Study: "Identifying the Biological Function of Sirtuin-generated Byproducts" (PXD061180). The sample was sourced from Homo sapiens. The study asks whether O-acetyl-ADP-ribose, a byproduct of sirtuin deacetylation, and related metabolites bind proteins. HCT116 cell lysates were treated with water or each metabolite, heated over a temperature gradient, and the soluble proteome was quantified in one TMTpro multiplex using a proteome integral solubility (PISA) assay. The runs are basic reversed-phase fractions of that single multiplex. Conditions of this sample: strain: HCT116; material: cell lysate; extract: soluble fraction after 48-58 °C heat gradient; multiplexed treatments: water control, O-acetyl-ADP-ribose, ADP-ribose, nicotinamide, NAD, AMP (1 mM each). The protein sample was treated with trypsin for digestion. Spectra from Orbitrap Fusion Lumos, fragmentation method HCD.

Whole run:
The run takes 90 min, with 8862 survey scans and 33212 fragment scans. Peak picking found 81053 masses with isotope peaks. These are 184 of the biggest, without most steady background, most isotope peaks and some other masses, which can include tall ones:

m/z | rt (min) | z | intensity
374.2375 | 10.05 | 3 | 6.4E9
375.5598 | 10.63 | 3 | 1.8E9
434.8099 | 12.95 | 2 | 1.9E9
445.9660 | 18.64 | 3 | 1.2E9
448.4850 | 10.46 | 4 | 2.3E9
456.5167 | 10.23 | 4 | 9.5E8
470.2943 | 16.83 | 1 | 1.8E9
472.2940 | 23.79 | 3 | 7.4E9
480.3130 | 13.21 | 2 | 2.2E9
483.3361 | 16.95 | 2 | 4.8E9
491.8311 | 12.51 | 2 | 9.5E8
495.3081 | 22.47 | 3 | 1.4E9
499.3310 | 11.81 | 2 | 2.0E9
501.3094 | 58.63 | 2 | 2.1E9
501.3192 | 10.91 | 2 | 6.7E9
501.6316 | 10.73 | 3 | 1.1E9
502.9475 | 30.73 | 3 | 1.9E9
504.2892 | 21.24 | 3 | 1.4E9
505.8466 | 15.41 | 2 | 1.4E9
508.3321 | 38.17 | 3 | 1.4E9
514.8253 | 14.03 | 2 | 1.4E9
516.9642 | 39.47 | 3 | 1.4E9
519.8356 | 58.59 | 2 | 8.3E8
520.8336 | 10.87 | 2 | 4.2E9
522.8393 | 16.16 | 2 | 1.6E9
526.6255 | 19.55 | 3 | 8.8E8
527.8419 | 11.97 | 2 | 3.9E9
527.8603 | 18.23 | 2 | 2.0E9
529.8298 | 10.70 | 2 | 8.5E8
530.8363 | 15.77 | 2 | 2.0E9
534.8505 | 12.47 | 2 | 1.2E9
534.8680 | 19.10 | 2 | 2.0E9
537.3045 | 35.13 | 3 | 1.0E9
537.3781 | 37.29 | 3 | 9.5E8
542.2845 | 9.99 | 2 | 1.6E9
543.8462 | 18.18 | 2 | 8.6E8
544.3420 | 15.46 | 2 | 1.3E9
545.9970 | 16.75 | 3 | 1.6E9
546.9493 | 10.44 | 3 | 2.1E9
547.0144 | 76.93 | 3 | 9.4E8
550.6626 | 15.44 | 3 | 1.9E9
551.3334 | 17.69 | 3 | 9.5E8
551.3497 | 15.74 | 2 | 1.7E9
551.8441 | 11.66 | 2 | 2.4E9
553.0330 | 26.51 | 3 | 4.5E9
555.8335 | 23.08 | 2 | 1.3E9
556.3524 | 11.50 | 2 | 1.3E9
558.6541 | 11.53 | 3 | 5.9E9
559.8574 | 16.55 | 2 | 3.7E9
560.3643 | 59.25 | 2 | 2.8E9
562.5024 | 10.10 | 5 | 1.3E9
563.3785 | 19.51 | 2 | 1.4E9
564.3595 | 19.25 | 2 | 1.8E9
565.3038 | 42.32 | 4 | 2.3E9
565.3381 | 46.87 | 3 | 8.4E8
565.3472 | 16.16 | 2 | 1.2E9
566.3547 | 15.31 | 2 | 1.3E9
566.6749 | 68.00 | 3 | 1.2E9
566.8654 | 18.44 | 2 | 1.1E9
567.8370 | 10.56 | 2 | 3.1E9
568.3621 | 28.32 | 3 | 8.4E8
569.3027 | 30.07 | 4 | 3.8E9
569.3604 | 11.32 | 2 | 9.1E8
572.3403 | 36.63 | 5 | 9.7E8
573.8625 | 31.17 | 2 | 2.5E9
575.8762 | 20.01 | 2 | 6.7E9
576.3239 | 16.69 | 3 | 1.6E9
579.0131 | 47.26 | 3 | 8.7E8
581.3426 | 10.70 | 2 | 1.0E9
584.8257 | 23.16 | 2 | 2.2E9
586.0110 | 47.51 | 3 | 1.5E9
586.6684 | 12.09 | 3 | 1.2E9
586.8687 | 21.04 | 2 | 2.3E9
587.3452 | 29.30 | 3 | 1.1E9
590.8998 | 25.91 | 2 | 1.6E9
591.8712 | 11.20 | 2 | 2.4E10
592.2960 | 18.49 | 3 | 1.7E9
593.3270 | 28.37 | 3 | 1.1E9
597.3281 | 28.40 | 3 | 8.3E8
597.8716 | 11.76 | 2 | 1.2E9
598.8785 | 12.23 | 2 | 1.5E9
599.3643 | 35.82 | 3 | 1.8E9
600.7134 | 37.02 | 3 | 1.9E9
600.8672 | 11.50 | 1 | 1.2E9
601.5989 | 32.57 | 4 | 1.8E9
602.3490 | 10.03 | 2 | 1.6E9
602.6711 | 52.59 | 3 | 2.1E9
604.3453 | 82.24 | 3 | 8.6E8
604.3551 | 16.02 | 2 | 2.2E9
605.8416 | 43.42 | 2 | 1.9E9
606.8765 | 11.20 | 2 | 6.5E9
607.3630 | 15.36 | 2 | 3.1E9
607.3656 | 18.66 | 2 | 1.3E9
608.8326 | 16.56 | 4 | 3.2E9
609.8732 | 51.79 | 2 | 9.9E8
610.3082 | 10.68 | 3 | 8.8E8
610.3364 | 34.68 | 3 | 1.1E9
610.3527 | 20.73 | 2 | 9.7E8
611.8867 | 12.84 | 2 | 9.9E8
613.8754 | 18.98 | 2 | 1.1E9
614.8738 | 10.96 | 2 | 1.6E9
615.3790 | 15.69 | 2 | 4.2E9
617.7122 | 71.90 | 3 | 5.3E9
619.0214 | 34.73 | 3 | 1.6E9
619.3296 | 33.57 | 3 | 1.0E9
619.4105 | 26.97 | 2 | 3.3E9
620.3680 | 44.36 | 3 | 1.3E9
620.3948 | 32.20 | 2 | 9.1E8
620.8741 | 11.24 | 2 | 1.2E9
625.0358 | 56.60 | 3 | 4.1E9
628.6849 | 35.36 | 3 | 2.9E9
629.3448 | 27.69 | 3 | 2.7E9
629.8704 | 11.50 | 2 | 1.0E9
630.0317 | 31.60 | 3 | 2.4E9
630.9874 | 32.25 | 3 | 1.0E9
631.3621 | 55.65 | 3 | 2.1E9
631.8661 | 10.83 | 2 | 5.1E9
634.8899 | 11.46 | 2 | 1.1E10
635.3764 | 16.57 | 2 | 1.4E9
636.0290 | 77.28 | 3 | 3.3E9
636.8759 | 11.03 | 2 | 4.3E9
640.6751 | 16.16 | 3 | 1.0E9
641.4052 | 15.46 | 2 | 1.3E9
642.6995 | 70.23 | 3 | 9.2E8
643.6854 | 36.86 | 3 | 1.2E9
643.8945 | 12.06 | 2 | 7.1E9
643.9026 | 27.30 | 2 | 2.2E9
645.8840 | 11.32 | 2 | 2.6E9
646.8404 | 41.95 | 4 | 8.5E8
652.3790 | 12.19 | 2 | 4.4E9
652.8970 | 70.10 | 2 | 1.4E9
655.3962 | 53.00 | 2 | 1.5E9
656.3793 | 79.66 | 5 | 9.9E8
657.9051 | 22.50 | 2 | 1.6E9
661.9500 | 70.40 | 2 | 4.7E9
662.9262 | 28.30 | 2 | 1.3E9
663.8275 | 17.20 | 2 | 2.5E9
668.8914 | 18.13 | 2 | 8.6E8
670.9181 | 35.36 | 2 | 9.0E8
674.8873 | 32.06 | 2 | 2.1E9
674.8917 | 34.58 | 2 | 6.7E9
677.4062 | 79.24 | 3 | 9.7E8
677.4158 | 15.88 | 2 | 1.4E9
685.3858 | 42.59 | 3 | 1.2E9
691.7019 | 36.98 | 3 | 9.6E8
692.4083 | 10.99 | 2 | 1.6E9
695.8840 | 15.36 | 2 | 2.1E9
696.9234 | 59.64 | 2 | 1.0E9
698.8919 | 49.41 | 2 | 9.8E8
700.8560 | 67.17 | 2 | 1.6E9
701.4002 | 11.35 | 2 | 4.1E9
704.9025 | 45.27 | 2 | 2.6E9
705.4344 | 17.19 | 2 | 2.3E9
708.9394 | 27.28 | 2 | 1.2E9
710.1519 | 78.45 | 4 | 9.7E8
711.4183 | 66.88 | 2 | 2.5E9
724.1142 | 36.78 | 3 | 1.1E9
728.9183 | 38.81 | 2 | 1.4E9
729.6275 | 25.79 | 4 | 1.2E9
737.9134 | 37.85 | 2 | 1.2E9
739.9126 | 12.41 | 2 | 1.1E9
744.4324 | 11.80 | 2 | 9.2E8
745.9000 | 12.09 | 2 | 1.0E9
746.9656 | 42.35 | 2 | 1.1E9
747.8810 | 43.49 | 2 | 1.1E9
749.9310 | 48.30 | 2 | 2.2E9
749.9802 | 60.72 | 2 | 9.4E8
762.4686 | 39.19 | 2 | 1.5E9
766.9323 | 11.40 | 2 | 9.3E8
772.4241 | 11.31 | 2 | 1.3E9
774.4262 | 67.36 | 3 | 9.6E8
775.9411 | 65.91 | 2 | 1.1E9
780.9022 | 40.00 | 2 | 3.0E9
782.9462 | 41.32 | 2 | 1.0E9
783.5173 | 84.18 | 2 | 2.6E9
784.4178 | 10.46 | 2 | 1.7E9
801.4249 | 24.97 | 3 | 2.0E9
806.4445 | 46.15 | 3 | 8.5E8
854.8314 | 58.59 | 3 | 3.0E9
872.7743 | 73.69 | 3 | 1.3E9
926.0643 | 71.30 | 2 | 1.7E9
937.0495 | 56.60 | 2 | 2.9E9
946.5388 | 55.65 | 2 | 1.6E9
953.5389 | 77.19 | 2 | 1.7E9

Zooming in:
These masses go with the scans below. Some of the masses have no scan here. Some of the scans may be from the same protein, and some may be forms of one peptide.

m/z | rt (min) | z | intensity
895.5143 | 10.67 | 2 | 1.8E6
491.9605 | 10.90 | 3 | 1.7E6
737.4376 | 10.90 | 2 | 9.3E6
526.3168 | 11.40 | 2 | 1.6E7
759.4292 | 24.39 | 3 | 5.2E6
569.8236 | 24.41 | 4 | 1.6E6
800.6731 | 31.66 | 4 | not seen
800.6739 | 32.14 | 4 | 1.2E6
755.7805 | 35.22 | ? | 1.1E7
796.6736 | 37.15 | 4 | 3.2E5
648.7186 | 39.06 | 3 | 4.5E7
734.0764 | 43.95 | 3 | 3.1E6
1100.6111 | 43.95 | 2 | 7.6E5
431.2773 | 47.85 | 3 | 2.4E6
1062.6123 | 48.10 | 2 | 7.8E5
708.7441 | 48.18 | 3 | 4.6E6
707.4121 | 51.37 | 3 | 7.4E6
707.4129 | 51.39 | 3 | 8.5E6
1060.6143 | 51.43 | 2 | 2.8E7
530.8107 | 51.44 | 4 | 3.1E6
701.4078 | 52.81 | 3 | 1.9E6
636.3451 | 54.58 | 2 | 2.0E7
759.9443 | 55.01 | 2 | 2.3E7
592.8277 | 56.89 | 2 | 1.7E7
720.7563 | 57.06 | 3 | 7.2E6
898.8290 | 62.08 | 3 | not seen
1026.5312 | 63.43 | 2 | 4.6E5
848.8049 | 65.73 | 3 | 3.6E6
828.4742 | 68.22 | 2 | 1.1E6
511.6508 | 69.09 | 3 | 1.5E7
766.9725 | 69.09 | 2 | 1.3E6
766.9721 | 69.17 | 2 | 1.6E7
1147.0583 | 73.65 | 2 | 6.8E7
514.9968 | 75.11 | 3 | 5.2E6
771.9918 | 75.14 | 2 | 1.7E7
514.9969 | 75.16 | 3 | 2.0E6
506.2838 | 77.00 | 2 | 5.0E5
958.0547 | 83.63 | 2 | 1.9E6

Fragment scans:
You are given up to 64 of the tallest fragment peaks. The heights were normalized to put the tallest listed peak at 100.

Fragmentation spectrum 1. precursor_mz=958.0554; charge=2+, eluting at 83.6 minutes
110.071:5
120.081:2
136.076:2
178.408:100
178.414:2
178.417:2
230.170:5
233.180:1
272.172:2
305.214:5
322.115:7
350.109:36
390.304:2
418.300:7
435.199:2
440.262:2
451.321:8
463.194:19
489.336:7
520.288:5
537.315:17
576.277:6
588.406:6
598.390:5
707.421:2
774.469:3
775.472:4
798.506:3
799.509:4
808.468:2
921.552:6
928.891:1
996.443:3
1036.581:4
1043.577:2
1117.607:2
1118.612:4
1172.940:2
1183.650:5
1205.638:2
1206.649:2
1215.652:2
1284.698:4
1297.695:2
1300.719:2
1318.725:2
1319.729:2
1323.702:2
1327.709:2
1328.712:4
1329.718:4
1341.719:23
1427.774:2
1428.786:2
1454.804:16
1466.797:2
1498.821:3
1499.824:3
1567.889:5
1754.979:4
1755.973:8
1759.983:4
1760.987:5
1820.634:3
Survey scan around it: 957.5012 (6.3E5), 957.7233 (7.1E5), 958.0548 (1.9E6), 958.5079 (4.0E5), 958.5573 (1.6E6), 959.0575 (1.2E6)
Leading candidate: [TMTpro]-LAVGEVEDSIFK[TMTpro] (confidence 85%) or none of these (confidence 15%)
Peak annotations: immonium F at 120.081, intact tag at 305.214, a1 at 390.304, b1 at 418.300, y1 at 451.321, b2 at 489.336, b3 at 588.406, y2 at 598.390, b5 at 774.469, y4 at 798.506, b8 at 1117.607, y9 at 1327.709

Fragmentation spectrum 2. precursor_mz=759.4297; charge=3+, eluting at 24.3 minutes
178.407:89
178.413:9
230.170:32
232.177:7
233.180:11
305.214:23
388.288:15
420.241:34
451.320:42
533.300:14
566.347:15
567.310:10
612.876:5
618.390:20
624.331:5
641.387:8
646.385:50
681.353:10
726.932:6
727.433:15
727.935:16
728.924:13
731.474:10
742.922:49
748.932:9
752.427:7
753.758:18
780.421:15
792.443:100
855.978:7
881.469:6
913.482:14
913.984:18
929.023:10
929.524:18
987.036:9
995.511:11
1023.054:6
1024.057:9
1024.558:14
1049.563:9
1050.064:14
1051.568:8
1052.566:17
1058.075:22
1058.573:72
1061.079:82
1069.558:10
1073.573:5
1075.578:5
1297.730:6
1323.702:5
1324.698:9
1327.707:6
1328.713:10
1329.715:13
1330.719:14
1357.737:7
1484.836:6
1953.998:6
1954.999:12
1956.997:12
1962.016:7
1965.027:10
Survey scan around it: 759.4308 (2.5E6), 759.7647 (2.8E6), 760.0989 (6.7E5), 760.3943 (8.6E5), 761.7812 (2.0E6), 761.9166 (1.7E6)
Leading candidate: [TMTpro]-DFGGVTNGK[TMTpro]PEDK[TMTpro] (confidence 99%)
Peak annotations: intact tag at 305.214, b1 at 420.241, y1 at 451.320, y2 at 566.347, b2 at 567.310, y5++ at 612.876, b3 at 624.331, y6++ at 641.387, b4 at 681.353, b9++ at 742.922, y8++ at 748.932, a5 at 752.427, precursor-NH3+++ at 753.758, b5 at 780.421, y4 at 792.443, b6 at 881.469, b12++ at 913.482, b12++ isotope at 913.984, y12++ at 929.023, y12++ isotope at 929.524, b7 at 995.511, b9 at 1484.836

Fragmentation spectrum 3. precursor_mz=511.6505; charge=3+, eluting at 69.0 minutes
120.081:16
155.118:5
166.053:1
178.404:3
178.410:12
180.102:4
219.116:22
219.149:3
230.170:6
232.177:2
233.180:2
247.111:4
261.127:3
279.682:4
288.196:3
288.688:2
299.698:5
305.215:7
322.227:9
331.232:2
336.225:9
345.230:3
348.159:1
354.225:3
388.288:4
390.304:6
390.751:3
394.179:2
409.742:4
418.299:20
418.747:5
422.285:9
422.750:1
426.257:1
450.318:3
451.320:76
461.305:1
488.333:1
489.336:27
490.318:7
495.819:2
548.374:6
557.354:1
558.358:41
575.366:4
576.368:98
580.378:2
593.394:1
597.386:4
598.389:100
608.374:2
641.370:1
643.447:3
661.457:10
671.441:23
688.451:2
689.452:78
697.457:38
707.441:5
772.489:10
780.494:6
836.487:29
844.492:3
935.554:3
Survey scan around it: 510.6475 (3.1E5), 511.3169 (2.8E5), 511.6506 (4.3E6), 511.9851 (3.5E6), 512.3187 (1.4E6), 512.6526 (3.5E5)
Leading candidate: [TMTpro]-IASIM[Oxidation]VFK[TMTpro] (confidence 99%)
Peak annotations: immonium F at 120.081, int M[Oxidation]V-CO at 219.116, int M[Oxidation]V at 247.111, int IM[Oxidation] at 261.127, y2++ at 299.698, intact tag at 305.215, int SIM[Oxidation] at 348.159, a1 at 390.304, y4-CH4SO++ at 390.751, int M[Oxidation]VF at 394.179, b1 at 418.299, y4++ at 422.750, y1 at 451.320, b2 at 489.336, precursor-CH4SO+++ at 490.318, a3 at 548.374, b3-H2O at 558.358, b3 at 576.368, y2-H2O at 580.378, y2 at 598.389, a4 at 661.457, b4-H2O at 671.441, b4 at 689.452, y3 at 697.457, b5-CH4SO at 772.489, y4-CH4SO at 780.494, b5 at 836.487, y4 at 844.492, b6 at 935.554

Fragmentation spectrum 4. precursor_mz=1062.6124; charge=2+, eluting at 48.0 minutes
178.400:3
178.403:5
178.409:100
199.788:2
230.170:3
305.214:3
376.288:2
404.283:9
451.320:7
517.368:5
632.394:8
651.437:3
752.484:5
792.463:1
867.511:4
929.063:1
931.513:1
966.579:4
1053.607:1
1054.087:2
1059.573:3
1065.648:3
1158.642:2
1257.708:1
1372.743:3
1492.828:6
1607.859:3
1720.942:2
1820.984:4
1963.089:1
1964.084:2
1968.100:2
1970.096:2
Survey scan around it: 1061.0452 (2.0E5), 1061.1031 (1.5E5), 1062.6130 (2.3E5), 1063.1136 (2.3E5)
Leading candidate: [TMTpro]-VLN[Deamidated]GNQQVVDTSLK[TMTpro] (confidence 99%)
Peak annotations: intact tag at 305.214, a1 at 376.288, b1 at 404.283, y1 at 451.320, b2 at 517.368, b3 at 632.394, y3 at 651.437, y4 at 752.484, y5 at 867.511, b6 at 931.513, y6 at 966.579, precursor-H2O++ at 1053.607, b7 at 1059.573, y7 at 1065.648, b8 at 1158.642, b9 at 1257.708, b10 at 1372.743, y11 at 1492.828, y12 at 1607.859, y13 at 1720.942

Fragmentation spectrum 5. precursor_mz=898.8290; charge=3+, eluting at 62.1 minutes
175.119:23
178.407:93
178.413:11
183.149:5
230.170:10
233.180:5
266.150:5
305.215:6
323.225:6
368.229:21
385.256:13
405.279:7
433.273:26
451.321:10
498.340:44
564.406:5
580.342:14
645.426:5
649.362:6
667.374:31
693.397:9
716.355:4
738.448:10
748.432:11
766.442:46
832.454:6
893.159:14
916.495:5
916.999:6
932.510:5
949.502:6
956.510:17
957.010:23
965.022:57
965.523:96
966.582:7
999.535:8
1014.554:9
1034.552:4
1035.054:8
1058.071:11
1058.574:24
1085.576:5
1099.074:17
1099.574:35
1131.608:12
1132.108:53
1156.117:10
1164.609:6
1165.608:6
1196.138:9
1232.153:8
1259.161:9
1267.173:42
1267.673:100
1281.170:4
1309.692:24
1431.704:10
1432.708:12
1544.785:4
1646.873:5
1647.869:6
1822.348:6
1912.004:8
Leading candidate: [TMTpro]-QFSVPPAPTRPSC[Carbamidomethyl]PAVAEIPLR (confidence 99%)
Peak annotations: y1 at 175.119, int PPA at 266.150, intact tag at 305.215, y3-NH3 at 368.229, y3 at 385.256, a1 at 405.279, b1 at 433.273, y4 at 498.340, b2 at 580.342, b3-H2O at 649.362, b3 at 667.374, b10++ at 693.397, a4 at 738.448, b4-H2O at 748.432, b4 at 766.442, y15++ at 832.454, precursor-NH3+++ at 893.159, y17++ at 916.495, y17++ isotope at 916.999, b15++ at 949.502, y18-NH3++ at 956.510, y18-NH3++ isotope at 957.010, y18++ at 965.022, y18++ isotope at 965.523, y19++ at 1014.554, b17++ at 1034.552, b17++ isotope at 1035.054, y20++ at 1058.071, y20++ isotope at 1058.574, b18++ at 1099.074, b18++ isotope at 1099.574, y21++ at 1131.608, y12 at 1309.692, y15-NH3 at 1646.873, y15-NH3 isotope at 1647.869, y18-NH3 at 1912.004

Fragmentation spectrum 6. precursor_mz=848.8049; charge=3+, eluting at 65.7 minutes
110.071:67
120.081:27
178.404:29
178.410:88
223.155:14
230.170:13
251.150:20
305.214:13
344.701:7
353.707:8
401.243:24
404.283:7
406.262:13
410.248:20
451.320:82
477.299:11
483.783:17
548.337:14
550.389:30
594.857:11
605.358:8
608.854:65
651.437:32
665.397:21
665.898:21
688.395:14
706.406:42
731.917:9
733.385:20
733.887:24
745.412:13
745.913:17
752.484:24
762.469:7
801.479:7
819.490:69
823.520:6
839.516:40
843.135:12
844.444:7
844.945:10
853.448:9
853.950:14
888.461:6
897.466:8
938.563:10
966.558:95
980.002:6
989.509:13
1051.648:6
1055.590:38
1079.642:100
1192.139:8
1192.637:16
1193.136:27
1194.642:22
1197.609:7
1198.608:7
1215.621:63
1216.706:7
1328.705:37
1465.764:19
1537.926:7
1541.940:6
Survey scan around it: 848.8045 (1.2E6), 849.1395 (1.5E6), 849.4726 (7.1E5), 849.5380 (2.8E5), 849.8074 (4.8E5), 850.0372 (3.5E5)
Leading candidate: [TMTpro]-TAAGTLFIHLC[Carbamidomethyl]SESTTVK[TMTpro] (confidence 99%)
Peak annotations: immonium H at 110.071, immonium F at 120.081, int IH-CO at 223.155, int IH at 251.150, intact tag at 305.214, b1 at 406.262, y1 at 451.320, b2 at 477.299, b3 at 548.337, y2 at 550.389, b4 at 605.358, b9++ at 608.854, y3 at 651.437, b10++ at 665.397, b10++ isotope at 665.898, b5-H2O at 688.395, b5 at 706.406, y10++ at 733.385, y10++ isotope at 733.887, b11++ at 745.412, b11++ isotope at 745.913, y4 at 752.484, b6-H2O at 801.479, b6 at 819.490, y5 at 839.516, precursor-NH3+++ at 843.135, b13-H2O++ at 844.444, b13-H2O++ isotope at 844.945, b13++ at 853.448, b13++ isotope at 853.950, a7 at 938.563, b7 at 966.558, a8 at 1051.648, y7 at 1055.590, b8 at 1079.642, y8-H2O at 1197.609, y8-H2O isotope at 1198.608, y8 at 1215.621, b9 at 1216.706, y9 at 1328.705, y10 at 1465.764

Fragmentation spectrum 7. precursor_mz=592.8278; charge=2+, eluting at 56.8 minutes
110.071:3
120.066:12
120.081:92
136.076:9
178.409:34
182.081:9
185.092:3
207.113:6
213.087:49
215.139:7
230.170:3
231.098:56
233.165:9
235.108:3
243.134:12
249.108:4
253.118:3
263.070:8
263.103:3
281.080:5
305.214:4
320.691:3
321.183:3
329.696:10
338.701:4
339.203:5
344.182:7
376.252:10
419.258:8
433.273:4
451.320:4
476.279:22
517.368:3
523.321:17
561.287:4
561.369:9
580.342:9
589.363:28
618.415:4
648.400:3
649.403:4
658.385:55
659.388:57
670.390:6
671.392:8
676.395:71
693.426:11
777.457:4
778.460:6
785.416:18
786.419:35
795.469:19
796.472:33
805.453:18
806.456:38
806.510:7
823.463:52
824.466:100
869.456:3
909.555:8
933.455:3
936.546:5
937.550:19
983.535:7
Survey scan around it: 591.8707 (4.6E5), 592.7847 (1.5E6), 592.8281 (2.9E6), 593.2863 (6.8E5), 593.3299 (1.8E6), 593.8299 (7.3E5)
Leading candidate: [TMTpro]-NGLSFIET (confidence 99%)
Peak annotations: y1 at 120.066, immonium F at 120.081, int SF-CO at 207.113, int IE-CO at 215.139, y2-H2O at 231.098, int SF at 235.108, int IE at 243.134, y2 at 249.108, intact tag at 305.214, y3-H2O at 344.182, b1 at 419.258, b2 at 476.279, a3 at 561.369, b3 at 589.363, a4 at 648.400, b4-H2O at 658.385, b4 at 676.395, a5 at 795.469, b5-H2O at 805.453, b5 at 823.463, b6 at 936.546

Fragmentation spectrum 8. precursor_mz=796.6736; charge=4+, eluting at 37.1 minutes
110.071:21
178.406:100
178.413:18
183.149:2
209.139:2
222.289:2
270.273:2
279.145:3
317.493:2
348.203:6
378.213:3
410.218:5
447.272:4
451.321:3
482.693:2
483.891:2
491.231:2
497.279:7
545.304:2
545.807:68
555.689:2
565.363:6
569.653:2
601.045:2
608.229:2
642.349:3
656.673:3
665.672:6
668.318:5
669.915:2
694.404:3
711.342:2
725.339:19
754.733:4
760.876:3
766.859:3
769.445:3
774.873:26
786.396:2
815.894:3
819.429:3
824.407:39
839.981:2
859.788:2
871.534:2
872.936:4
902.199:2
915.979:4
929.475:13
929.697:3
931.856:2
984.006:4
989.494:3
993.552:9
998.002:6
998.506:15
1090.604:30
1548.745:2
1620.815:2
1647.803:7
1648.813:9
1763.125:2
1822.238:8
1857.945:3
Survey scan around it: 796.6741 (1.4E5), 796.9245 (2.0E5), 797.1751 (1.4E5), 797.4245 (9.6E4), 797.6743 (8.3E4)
Leading candidate: [TMTpro]-RENDMSPSNNVVPIHVPPTTENK[TMTpro] (confidence 99%)
Peak annotations: immonium H at 110.071, int PIH at 348.203, b4++ at 410.218, int VPIH at 447.272, y1 at 451.321, y6++ at 497.279, y7++ at 545.807, y2 at 565.363, b15+++ at 665.672, b9++ at 668.318, y3 at 694.404, b10++ at 725.339, b11++ at 774.873, b12-NH3++ at 815.894, b4 at 819.429, b12++ at 824.407, b13++ at 872.936, b14++ at 929.475, b15-NH3++ at 989.494, y6 at 993.552, b15++ at 998.002, y7 at 1090.604, b11 at 1548.745, b12 at 1647.803, b12 isotope at 1648.813, b14 at 1857.945

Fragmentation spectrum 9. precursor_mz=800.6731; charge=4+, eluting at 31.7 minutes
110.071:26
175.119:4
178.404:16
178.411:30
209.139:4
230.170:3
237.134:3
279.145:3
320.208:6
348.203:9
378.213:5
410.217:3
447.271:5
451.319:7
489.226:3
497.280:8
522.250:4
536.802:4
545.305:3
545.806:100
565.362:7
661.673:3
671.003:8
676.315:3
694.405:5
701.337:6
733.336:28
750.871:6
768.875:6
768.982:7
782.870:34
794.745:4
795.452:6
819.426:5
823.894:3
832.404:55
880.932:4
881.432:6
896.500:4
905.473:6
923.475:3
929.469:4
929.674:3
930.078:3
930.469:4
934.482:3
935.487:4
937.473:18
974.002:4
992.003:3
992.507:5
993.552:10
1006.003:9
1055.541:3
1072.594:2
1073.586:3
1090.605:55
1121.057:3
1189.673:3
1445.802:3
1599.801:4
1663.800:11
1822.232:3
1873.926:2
Relative to scan 8, the neutral mass is about 16.00 Da heavier. Recurring here: scan 8's b4++, y1, y2, y3, y6, y6++, y7 and y7++. Moved by the same mass, divided by the ion's charge: scan 8's b9++ to 676.315, b10++ to 733.336, b11++ to 782.870, b12 to 1663.800, b12++ to 832.404.
Leading candidate: [TMTpro]-RENDM[Oxidation]SPSNNVVPIHVPPTTENK[TMTpro] (confidence 98%)
Peak annotations: immonium H at 110.071, int HV-CO at 209.139, int HV at 237.134, int PIH at 348.203, b4++ at 410.217, int VPIH at 447.271, y1 at 451.319, y6++ at 497.280, y7-H2O++ at 536.802, y7++ at 545.806, y2 at 565.362, b15+++ at 671.003, b9++ at 676.315, y3 at 694.405, b10++ at 733.336, b11++ at 782.870, y4 at 795.452, b4 at 819.426, b12-NH3++ at 823.894, b12++ at 832.404, b13++ at 880.932, b13++ isotope at 881.432, y5 at 896.500, b14++ at 937.473, y6 at 993.552, b15++ at 1006.003, b16++ at 1055.541, y7-H2O at 1072.594, y7-NH3 at 1073.586, y7 at 1090.605, y8 at 1189.673, b12-CH4SO at 1599.801, b12 at 1663.800, b14 at 1873.926

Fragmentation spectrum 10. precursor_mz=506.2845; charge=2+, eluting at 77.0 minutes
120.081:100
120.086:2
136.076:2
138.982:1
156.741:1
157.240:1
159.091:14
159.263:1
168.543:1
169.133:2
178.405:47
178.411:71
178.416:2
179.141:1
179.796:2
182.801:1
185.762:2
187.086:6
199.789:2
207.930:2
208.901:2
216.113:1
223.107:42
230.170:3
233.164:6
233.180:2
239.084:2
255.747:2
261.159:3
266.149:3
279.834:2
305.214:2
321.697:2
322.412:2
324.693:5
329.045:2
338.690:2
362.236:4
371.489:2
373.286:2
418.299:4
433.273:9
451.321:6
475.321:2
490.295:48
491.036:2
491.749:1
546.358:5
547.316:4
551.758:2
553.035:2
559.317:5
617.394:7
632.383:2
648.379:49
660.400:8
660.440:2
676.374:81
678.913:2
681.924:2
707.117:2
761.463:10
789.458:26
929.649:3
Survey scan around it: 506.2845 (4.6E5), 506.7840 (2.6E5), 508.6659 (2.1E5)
Leading candidate: [TMTpro]-GAGWLFG (confidence 90%)
Peak annotations: immonium F at 120.081, immonium W at 159.091, y2 at 223.107, int LF-CO at 233.164, int LF at 261.159, intact tag at 305.214, b1 at 362.236, b2 at 433.273, b3 at 490.295, a4 at 648.379, b4 at 676.374, a5 at 761.463, b5 at 789.458

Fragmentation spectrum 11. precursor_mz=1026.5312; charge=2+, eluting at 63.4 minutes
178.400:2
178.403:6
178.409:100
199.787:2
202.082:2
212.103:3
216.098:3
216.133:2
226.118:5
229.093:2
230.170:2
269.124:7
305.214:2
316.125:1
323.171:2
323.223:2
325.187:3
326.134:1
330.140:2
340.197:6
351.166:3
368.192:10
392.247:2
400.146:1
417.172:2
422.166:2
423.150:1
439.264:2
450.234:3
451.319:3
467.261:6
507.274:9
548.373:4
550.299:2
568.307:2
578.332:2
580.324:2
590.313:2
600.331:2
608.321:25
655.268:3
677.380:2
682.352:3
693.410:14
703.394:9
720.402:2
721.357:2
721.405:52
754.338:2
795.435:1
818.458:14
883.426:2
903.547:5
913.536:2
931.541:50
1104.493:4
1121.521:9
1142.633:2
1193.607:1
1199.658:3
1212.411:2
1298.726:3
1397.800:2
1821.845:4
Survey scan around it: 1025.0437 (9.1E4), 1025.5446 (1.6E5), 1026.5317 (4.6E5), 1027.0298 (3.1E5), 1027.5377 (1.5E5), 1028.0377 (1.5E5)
Leading candidate: [TMTpro]-SDTIPIPNGVVTNNSGY (confidence 99%)
Peak annotations: int NS at 202.082, int PN at 212.103, int TN at 216.098, int NN at 229.093, int PNG at 269.124, intact tag at 305.214, int NNS at 316.125, int IPN at 325.187, y3 at 326.134, int TNN at 330.140, int PNGV at 368.192, b1 at 392.247, int TNNS at 417.172, y4-H2O at 422.166, y4-NH3 at 423.150, int PNGVV at 467.261, b2 at 507.274, int PNGVVT at 568.307, int PIPNGV at 578.332, a3 at 580.324, b3-H2O at 590.313, b3 at 608.321, y6 at 655.268, a4 at 693.410, b4-H2O at 703.394, b4 at 721.405, y7 at 754.338, b5 at 818.458, a6 at 903.547, b6-H2O at 913.536, b6 at 931.541, y11-NH3 at 1104.493, y11 at 1121.521, b8 at 1142.633, b9 at 1199.658, b10 at 1298.726, b11 at 1397.800

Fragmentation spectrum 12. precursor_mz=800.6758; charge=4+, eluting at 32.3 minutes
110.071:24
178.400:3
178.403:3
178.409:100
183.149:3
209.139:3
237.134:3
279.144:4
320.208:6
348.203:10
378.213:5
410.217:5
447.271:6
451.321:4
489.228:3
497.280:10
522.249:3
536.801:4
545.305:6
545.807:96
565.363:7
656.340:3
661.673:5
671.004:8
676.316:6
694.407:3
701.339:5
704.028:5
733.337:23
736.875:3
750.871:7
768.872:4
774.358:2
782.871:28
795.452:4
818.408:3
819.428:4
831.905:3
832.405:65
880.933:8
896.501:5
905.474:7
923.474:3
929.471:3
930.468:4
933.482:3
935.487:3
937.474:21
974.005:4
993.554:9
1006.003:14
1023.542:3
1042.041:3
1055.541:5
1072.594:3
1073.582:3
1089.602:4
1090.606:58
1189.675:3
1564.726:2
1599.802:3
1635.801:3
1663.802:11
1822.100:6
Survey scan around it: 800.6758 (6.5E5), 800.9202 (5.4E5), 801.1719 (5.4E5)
Same precursor as scan 9. Recurring here: that scan's y3, y4, y5, y6, y6++, y7, y7++ and y8.
Leading candidate: [TMTpro]-RENDM[Oxidation]SPSNNVVPIHVPPTTENK[TMTpro] (confidence 98%)
Peak annotations: immonium H at 110.071, int HV-CO at 209.139, int HV at 237.134, int PIH at 348.203, b4++ at 410.217, int VPIH at 447.271, y1 at 451.321, y6++ at 497.280, y7-H2O++ at 536.801, y7++ at 545.807, y2 at 565.363, b15+++ at 671.004, b9++ at 676.316, y3 at 694.407, b16+++ at 704.028, b10++ at 733.337, b11-NH3++ at 774.358, b11++ at 782.871, y4 at 795.452, b4 at 819.428, b12++ at 832.405, b13++ at 880.933, y5 at 896.501, b14++ at 937.474, y6 at 993.554, b15++ at 1006.003, b16++ at 1055.541, y7-H2O at 1072.594, y7-NH3 at 1073.582, y7 at 1090.606, y8 at 1189.675, b11 at 1564.726, b12-CH4SO at 1599.802, a12 at 1635.801, b12 at 1663.802

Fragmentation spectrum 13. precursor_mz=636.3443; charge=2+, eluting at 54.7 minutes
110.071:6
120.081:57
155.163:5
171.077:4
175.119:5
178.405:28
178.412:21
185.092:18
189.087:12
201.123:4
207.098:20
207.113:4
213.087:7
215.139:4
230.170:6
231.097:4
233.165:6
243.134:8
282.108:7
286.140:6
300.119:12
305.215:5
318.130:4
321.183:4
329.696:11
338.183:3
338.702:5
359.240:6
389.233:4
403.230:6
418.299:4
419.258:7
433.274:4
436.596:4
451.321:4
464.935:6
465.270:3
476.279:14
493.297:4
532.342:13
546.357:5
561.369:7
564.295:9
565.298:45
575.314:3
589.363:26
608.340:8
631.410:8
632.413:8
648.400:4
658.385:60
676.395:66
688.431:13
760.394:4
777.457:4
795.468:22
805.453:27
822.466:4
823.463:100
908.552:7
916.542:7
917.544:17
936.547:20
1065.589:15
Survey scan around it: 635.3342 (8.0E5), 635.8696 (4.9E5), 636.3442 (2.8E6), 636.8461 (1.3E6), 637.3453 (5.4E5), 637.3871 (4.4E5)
Relative to scan 7, the neutral mass is about 87.03 Da heavier. Recurring here: scan 7's b1, b2, b3, b4, b5 and b6. Moved by the same mass: scan 7's y1 to 207.098 (y2 here).
Leading candidate: [TMTpro]-NGLSFIETS (confidence 99%)
Peak annotations: immonium F at 120.081, y2-H2O at 189.087, int LS at 201.123, y2 at 207.098, int ET-H2O at 213.087, int IE-CO at 215.139, int ET at 231.097, int IE at 243.134, intact tag at 305.215, y3-H2O at 318.130, b1 at 419.258, b2 at 476.279, a3 at 561.369, b3 at 589.363, a4 at 648.400, b4-H2O at 658.385, b4 at 676.395, a5 at 795.468, b5-H2O at 805.453, b5 at 823.463, a6 at 908.552, b6 at 936.547, b7 at 1065.589

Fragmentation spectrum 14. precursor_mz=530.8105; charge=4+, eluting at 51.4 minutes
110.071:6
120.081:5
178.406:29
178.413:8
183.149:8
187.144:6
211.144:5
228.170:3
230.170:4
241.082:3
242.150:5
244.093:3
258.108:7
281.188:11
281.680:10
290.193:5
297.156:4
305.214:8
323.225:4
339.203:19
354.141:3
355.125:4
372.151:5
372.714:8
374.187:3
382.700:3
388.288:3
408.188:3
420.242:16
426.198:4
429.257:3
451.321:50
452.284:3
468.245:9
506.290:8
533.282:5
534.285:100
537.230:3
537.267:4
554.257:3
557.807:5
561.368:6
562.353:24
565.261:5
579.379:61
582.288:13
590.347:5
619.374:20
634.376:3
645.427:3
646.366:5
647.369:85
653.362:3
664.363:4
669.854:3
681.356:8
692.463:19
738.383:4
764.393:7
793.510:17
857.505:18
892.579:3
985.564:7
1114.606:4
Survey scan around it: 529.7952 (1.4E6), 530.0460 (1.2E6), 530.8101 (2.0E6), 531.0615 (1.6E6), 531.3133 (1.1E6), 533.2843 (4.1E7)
Leading candidate: [TMTpro]-DNLPLQENVTIQK[TMTpro] (confidence 99%)
Peak annotations: int LP-CO at 183.149, int LP at 211.144, int LQ at 242.150, int EN at 244.093, int QE at 258.108, y2-NH3++ at 281.680, y2++ at 290.193, intact tag at 305.214, int PLQ at 339.203, int QEN-H2O at 354.141, int QEN at 372.151, b1 at 420.242, y1 at 451.321, int LPLQ at 452.284, int PLQE at 468.245, a2 at 506.290, b2 at 534.285, y2-H2O at 561.368, y2-NH3 at 562.353, y2 at 579.379, int PLQEN at 582.288, a3 at 619.374, b3 at 647.369, int PLQENV at 681.356, y3 at 692.463, y4 at 793.510, b5 at 857.505, y5 at 892.579, b6 at 985.564, b7 at 1114.606

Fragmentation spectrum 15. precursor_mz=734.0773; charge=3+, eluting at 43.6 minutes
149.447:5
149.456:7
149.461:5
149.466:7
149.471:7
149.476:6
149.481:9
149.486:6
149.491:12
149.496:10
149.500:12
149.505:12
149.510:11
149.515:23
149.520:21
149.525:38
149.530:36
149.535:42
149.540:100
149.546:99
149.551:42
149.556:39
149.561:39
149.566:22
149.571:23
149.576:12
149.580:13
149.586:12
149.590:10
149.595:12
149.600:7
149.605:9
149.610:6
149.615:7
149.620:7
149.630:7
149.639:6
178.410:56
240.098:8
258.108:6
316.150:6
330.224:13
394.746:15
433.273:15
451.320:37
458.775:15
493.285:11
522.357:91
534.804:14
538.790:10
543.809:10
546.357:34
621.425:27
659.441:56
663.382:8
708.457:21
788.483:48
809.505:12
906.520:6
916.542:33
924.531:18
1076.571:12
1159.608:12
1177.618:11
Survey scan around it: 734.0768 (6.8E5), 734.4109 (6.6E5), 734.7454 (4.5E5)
Leading candidate: [TMTpro]-QLLEQC[Carbamidomethyl]TVDTSVAK[TMTpro] (confidence 99%)
Peak annotations: int TVD at 316.150, b1 at 433.273, y1 at 451.320, y2 at 522.357, b2 at 546.357, y3 at 621.425, b3 at 659.441, y4 at 708.457, b4 at 788.483, y5 at 809.505, y6-H2O at 906.520, b5 at 916.542, y6 at 924.531, b6 at 1076.571, b7-H2O at 1159.608, b7 at 1177.618

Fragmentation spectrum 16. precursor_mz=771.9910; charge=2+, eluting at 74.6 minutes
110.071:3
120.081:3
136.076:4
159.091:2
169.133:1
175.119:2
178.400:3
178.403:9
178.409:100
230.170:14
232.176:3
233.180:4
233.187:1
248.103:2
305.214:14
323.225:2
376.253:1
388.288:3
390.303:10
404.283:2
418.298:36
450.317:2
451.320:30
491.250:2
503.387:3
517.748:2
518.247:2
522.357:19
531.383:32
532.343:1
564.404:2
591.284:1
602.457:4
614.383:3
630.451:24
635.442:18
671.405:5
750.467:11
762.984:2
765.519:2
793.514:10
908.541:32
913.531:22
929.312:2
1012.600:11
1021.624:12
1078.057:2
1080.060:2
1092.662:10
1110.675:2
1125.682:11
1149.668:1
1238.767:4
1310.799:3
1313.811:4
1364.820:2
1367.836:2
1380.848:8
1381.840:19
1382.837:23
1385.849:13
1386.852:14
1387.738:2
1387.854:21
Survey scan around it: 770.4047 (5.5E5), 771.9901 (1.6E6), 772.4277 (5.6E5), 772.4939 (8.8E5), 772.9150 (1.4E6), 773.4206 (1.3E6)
Leading candidate: [TMTpro]-LLVYDIAK[TMTpro] (confidence 99%)
Peak annotations: immonium Y at 136.076, intact tag at 305.214, a1 at 390.303, b1 at 418.298, y1 at 451.320, int LVYD at 491.250, a2 at 503.387, y2 at 522.357, b2 at 531.383, a3 at 602.457, b3 at 630.451, y3 at 635.442, y4 at 750.467, precursor-H2O++ at 762.984, a4 at 765.519, b4 at 793.514, b5 at 908.541, y5 at 913.531, y6 at 1012.600, b6 at 1021.624, b7 at 1092.662, y7 at 1125.682

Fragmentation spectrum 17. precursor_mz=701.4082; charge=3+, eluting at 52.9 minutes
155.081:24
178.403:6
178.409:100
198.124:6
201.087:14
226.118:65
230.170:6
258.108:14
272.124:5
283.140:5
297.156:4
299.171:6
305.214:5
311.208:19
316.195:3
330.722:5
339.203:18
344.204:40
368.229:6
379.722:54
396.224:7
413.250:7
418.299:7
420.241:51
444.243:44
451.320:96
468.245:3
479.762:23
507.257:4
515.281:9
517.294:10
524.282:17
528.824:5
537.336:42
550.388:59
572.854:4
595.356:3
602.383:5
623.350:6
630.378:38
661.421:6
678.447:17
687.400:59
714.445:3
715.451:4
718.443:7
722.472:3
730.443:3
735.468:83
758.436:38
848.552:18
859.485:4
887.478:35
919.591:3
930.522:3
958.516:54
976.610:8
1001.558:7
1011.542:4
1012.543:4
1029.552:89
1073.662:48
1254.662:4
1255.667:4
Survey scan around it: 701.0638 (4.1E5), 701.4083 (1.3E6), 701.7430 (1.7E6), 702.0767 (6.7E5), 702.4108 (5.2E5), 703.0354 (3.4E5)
Leading candidate: [TMTpro]-DPLGAEAAPGALGQVK[TMTpro] (confidence 99%)
Peak annotations: int PG at 155.081, int AE at 201.087, int APG at 226.118, int GAE at 258.108, int AEA at 272.124, int AAPG at 297.156, int LGQ at 299.171, intact tag at 305.214, int PLGA at 339.203, int PGALG at 396.224, b1 at 420.241, y1 at 451.320, int PLGAE at 468.245, b2 at 517.294, int PGALGQ at 524.282, y8-NH3++ at 528.824, y8++ at 537.336, y2 at 550.388, y9++ at 572.854, a3 at 602.383, b3 at 630.378, y3-NH3 at 661.421, y3 at 678.447, b4 at 687.400, y4-NH3 at 718.443, a5 at 730.443, y4 at 735.468, b5 at 758.436, y5 at 848.552, a6 at 859.485, b6 at 887.478, y6 at 919.591, a7 at 930.522, b7 at 958.516, y7 at 976.610, a8 at 1001.558, b8-H2O at 1011.542, b8-H2O isotope at 1012.543, b8 at 1029.552, y8 at 1073.662, b11 at 1254.662, b11 isotope at 1255.667

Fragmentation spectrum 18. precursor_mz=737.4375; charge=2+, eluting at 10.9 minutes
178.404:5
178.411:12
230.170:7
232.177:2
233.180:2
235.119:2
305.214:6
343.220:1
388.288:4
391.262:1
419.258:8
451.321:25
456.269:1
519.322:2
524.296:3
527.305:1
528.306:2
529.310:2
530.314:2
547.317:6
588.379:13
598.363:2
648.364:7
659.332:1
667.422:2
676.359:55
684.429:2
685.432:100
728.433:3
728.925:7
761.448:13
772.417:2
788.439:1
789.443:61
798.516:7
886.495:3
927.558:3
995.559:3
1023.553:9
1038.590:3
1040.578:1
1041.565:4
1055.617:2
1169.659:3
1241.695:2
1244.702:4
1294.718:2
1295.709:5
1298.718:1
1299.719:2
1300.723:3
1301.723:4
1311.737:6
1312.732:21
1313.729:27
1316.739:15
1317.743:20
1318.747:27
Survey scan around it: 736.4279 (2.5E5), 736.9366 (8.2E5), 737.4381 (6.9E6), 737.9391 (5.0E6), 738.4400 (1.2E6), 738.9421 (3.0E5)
Leading candidate: [TMTpro]-NQEIPHK[TMTpro] (confidence 99%)
Peak annotations: int PH at 235.119, intact tag at 305.214, a1 at 391.262, b1 at 419.258, y1 at 451.321, a2 at 519.322, b2-H2O at 529.310, b2 at 547.317, y2 at 588.379, a3 at 648.364, b3-NH3 at 659.332, y3-H2O at 667.422, b3 at 676.359, y3 at 685.432, precursor-H2O++ at 728.433, precursor-NH3++ at 728.925, a4 at 761.448, b4-NH3 at 772.417, b4 at 789.443, y4 at 798.516, b5 at 886.495, y5 at 927.558, a6 at 995.559, b6 at 1023.553, y6-NH3 at 1038.590, y6 at 1055.617

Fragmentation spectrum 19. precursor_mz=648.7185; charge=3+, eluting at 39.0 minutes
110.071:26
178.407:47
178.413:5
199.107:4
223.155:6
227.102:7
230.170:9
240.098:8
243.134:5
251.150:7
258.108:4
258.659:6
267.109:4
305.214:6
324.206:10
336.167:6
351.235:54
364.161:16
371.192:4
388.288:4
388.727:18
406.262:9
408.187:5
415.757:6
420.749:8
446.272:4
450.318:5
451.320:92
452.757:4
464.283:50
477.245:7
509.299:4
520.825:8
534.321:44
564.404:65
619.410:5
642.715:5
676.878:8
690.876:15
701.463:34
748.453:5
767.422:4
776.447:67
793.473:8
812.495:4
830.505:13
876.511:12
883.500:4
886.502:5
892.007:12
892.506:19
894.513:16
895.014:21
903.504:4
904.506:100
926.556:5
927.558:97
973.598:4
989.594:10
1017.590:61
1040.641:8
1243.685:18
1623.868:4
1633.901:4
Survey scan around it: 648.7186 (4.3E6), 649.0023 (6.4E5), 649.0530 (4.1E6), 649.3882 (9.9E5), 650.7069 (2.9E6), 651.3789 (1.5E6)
Leading candidate: [TMTpro]-TQLEQLPEHIK[TMTpro] (confidence 99%)
Peak annotations: immonium H at 110.071, int PE-CO at 199.107, int HI-CO at 223.155, int PE at 227.102, int EQ-H2O at 240.098, int LE at 243.134, int HI at 251.150, int EQ at 258.108, int EH at 267.109, intact tag at 305.214, y3++ at 351.235, int PEH at 364.161, int QLE at 371.192, b1 at 406.262, y4++ at 415.757, y1 at 451.320, y5++ at 464.283, int LPEH at 477.245, y6++ at 520.825, b2 at 534.321, y2 at 564.404, a3 at 619.410, precursor-H2O+++ at 642.715, b9++ at 690.876, y3 at 701.463, a4 at 748.453, b4 at 776.447, y4-H2O at 812.495, y4 at 830.505, a5 at 876.511, b5-H2O at 886.502, b5 at 904.506, y5 at 927.558, a6 at 989.594, b6 at 1017.590, y6 at 1040.641, b8 at 1243.685

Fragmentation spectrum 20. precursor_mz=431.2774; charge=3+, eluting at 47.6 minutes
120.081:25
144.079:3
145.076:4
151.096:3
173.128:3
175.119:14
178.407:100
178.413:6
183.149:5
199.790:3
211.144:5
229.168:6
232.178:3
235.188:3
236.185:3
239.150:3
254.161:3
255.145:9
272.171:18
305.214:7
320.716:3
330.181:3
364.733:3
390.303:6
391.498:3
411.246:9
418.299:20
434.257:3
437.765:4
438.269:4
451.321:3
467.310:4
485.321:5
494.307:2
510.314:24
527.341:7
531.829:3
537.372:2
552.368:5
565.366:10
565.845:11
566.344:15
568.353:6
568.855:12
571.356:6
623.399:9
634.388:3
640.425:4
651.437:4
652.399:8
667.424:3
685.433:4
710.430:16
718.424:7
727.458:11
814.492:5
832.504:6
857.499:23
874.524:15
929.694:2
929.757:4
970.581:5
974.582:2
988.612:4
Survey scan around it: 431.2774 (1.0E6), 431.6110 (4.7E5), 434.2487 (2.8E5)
Leading candidate: [TMTpro]-LFSIVRPR (confidence 99%)
Peak annotations: immonium F at 120.081, y1 at 175.119, y2-H2O at 254.161, y2-NH3 at 255.145, y2 at 272.171, intact tag at 305.214, y5++ at 320.716, a1 at 390.303, y3-NH3 at 411.246, b1 at 418.299, y7++ at 437.765, y7++ isotope at 438.269, y4-NH3 at 510.314, y4 at 527.341, a2 at 537.372, b2 at 565.366, y5-NH3 at 623.399, b3-H2O at 634.388, y5 at 640.425, b3 at 652.399, y6-NH3 at 710.430, y6 at 727.458, y7-NH3 at 857.499, y7 at 874.524

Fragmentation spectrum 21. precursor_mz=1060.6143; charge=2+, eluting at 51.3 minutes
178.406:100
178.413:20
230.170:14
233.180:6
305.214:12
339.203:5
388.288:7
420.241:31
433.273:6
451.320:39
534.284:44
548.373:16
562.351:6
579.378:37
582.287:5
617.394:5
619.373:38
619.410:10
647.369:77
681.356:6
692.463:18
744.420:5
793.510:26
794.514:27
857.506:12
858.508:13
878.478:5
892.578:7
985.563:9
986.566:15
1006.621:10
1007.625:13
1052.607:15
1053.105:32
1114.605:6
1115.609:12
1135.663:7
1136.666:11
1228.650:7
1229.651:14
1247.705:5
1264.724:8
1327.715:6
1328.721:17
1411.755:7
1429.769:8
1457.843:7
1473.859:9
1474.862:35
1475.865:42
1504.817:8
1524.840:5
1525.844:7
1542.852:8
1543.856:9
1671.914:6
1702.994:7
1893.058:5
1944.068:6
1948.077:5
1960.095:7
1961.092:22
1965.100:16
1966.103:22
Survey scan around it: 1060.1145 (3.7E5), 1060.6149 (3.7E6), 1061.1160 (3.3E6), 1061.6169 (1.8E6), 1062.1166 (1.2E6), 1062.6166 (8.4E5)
The same neutral mass as scan 14, in a different charge state and at about the same time. Recurring here: that scan's b5, b6, b7, y1, y2, y3, y4 and y5.
Leading candidate: [TMTpro]-DNLPLQENVTIQK[TMTpro] (confidence 99%)
Peak annotations: intact tag at 305.214, int PLQ at 339.203, b1 at 420.241, y1 at 451.320, b2 at 534.284, y2-NH3 at 562.351, y2 at 579.378, int PLQEN at 582.287, a3 at 619.373, b3 at 647.369, int PLQENV at 681.356, y3 at 692.463, b4 at 744.420, y4 at 793.510, b5 at 857.506, b5 isotope at 858.508, y5 at 892.578, b6 at 985.563, y6 at 1006.621, b7 at 1114.605, y7 at 1135.663, b8 at 1228.650, b9 at 1327.715, y10 at 1473.859

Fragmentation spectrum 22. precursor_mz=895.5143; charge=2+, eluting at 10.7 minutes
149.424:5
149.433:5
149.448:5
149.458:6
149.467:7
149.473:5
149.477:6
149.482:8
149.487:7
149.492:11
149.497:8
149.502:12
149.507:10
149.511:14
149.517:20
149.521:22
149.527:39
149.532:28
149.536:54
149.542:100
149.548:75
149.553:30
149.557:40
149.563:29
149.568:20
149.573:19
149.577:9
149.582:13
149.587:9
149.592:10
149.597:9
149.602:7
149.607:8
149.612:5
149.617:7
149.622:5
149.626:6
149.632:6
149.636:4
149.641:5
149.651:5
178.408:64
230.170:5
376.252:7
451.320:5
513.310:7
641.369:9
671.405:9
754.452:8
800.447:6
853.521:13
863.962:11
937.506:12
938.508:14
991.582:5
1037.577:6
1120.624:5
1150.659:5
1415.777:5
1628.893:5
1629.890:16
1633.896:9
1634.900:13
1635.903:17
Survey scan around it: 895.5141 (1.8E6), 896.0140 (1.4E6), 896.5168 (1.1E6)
Leading candidate: [TMTpro]-AHQLVHEGYK[TMTpro] (confidence 90%)
Peak annotations: b1 at 376.252, y1 at 451.320, b2 at 513.310, b3 at 641.369, y3 at 671.405, b4 at 754.452, y4 at 800.447, b5 at 853.521, y5 at 937.506, y5 isotope at 938.508

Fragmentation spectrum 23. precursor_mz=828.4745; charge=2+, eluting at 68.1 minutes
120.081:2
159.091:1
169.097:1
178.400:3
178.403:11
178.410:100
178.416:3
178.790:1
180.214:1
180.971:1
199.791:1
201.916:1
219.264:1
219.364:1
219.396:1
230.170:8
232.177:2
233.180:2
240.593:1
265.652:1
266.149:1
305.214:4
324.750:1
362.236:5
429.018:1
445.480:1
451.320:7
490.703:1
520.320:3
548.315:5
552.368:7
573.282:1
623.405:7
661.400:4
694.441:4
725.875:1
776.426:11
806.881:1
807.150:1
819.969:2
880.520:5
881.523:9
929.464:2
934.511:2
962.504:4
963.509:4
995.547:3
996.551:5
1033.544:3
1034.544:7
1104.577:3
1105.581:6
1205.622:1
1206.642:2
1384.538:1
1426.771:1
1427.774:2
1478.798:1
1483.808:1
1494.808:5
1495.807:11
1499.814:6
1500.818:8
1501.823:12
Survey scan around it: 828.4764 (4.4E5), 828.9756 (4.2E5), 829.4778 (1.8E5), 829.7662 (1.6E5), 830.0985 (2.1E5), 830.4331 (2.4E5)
Leading candidate: [TMTpro]-GWIDWAATK[TMTpro] (confidence 99%)
Peak annotations: immonium W at 159.091, intact tag at 305.214, b1 at 362.236, y1 at 451.320, a2 at 520.320, b2 at 548.315, y2 at 552.368, y3 at 623.405, b3 at 661.400, y4 at 694.441, b4 at 776.426, y5 at 880.520, a5 at 934.511, b5 at 962.504, b5 isotope at 963.509, y6 at 995.547, b6 at 1033.544, b7 at 1104.577, b8 at 1205.622

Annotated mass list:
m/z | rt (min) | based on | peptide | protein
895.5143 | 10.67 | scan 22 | [TMTpro]-AHQLVHEGYK[TMTpro] | PPP6C
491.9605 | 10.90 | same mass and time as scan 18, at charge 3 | [TMTpro]-NQEIPHK[TMTpro] | PPP6C
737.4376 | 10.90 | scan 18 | [TMTpro]-NQEIPHK[TMTpro] | PPP6C
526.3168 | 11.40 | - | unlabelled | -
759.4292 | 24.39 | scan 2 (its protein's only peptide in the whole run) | [TMTpro]-DFGGVTNGK[TMTpro]PEDK[TMTpro] | ACAD9 (rests on one peptide)
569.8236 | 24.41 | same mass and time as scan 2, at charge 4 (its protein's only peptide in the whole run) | [TMTpro]-DFGGVTNGK[TMTpro]PEDK[TMTpro] | ACAD9 (rests on one peptide)
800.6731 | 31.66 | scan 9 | [TMTpro]-RENDM[Oxidation]SPSNNVVPIHVPPTTENK[TMTpro] | RAB11A
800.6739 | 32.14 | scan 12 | [TMTpro]-RENDM[Oxidation]SPSNNVVPIHVPPTTENK[TMTpro] | RAB11A
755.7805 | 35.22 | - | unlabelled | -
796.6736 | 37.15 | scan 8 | [TMTpro]-RENDMSPSNNVVPIHVPPTTENK[TMTpro] | RAB11A
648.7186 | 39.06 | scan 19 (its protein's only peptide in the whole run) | [TMTpro]-TQLEQLPEHIK[TMTpro] | MRPS10 (rests on one peptide)
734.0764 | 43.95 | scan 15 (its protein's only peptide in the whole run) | [TMTpro]-QLLEQC[Carbamidomethyl]TVDTSVAK[TMTpro] | ACTR10 (rests on one peptide)
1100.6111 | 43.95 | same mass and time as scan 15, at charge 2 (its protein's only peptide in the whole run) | [TMTpro]-QLLEQC[Carbamidomethyl]TVDTSVAK[TMTpro] | ACTR10 (rests on one peptide)
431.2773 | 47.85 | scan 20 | [TMTpro]-LFSIVRPR | XRN2
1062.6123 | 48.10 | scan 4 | [TMTpro]-VLN[Deamidated]GNQQVVDTSLK[TMTpro] | NUFIP2
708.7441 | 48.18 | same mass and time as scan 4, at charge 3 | [TMTpro]-VLN[Deamidated]GNQQVVDTSLK[TMTpro] | NUFIP2
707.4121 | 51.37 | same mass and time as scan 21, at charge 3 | [TMTpro]-DNLPLQENVTIQK[TMTpro] | KIF2C
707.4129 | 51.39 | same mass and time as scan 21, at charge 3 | [TMTpro]-DNLPLQENVTIQK[TMTpro] | KIF2C
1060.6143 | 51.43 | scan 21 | [TMTpro]-DNLPLQENVTIQK[TMTpro] | KIF2C
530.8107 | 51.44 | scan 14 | [TMTpro]-DNLPLQENVTIQK[TMTpro] | KIF2C
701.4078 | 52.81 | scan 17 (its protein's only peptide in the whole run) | [TMTpro]-DPLGAEAAPGALGQVK[TMTpro] | DGCR8 (rests on one peptide)
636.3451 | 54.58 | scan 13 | [TMTpro]-NGLSFIETS | RAB11A
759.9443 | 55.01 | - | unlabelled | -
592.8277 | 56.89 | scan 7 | [TMTpro]-NGLSFIET | RAB11A
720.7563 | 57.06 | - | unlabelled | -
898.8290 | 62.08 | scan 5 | [TMTpro]-QFSVPPAPTRPSC[Carbamidomethyl]PAVAEIPLR | KIF2C
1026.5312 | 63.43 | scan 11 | [TMTpro]-SDTIPIPNGVVTNNSGY | NUFIP2
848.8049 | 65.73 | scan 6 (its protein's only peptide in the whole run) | [TMTpro]-TAAGTLFIHLC[Carbamidomethyl]SESTTVK[TMTpro] | ATPAF2 (rests on one peptide)
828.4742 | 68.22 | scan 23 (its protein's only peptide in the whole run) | [TMTpro]-GWIDWAATK[TMTpro] | NDRG4 (rests on one peptide)
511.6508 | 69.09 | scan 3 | [TMTpro]-IASIM[Oxidation]VFK[TMTpro] | PPP6C
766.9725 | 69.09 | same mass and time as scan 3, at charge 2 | [TMTpro]-IASIM[Oxidation]VFK[TMTpro] | PPP6C
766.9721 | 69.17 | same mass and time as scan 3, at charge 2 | [TMTpro]-IASIM[Oxidation]VFK[TMTpro] | PPP6C
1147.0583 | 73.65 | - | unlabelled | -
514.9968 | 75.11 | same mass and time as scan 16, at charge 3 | [TMTpro]-LLVYDIAK[TMTpro] | RAB11A (or a close relative)
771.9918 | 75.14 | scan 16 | [TMTpro]-LLVYDIAK[TMTpro] | RAB11A (or a close relative)
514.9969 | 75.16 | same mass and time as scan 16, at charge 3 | [TMTpro]-LLVYDIAK[TMTpro] | RAB11A (or a close relative)
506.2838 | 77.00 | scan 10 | [TMTpro]-GAGWLFG | PPP6C
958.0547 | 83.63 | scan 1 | [TMTpro]-LAVGEVEDSIFK[TMTpro] | XRN2

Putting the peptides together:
- Scans 1 and 20: 2 peptides of 5'-3' exoribonuclease 2 (XRN2, Q9H0D6). These scans cover residues 88-95 and 394-405 of its 950 residues.
- Scans 3, 10, 18 and 22: 4 peptides of Serine/threonine-protein phosphatase 6 catalytic subunit (PPP6C, O00743). These scans cover residues 182-188, 211-217, 236-245 and 268-275 of its 305 residues.
- Scans 4 and 11: 2 peptides of FMR1-interacting protein NUFIP2 (NUFIP2, Q7Z417). These scans cover residues 123-136 and 181-197 of its 695 residues.
- Scans 5, 14 and 21: 2 peptides of Kinesin-like protein KIF2C (KIF2C, Q99661). These scans cover residues 78-90 and 142-163 of its 725 residues.
- Scans 7, 8, 9, 12, 13 and 16: 4 peptides of Ras-related protein Rab-11A (RAB11A, P62491). These scans cover residues 88-95, 146-154 and 185-207 of its 216 residues. 1 of the peptides could also come from a close relative.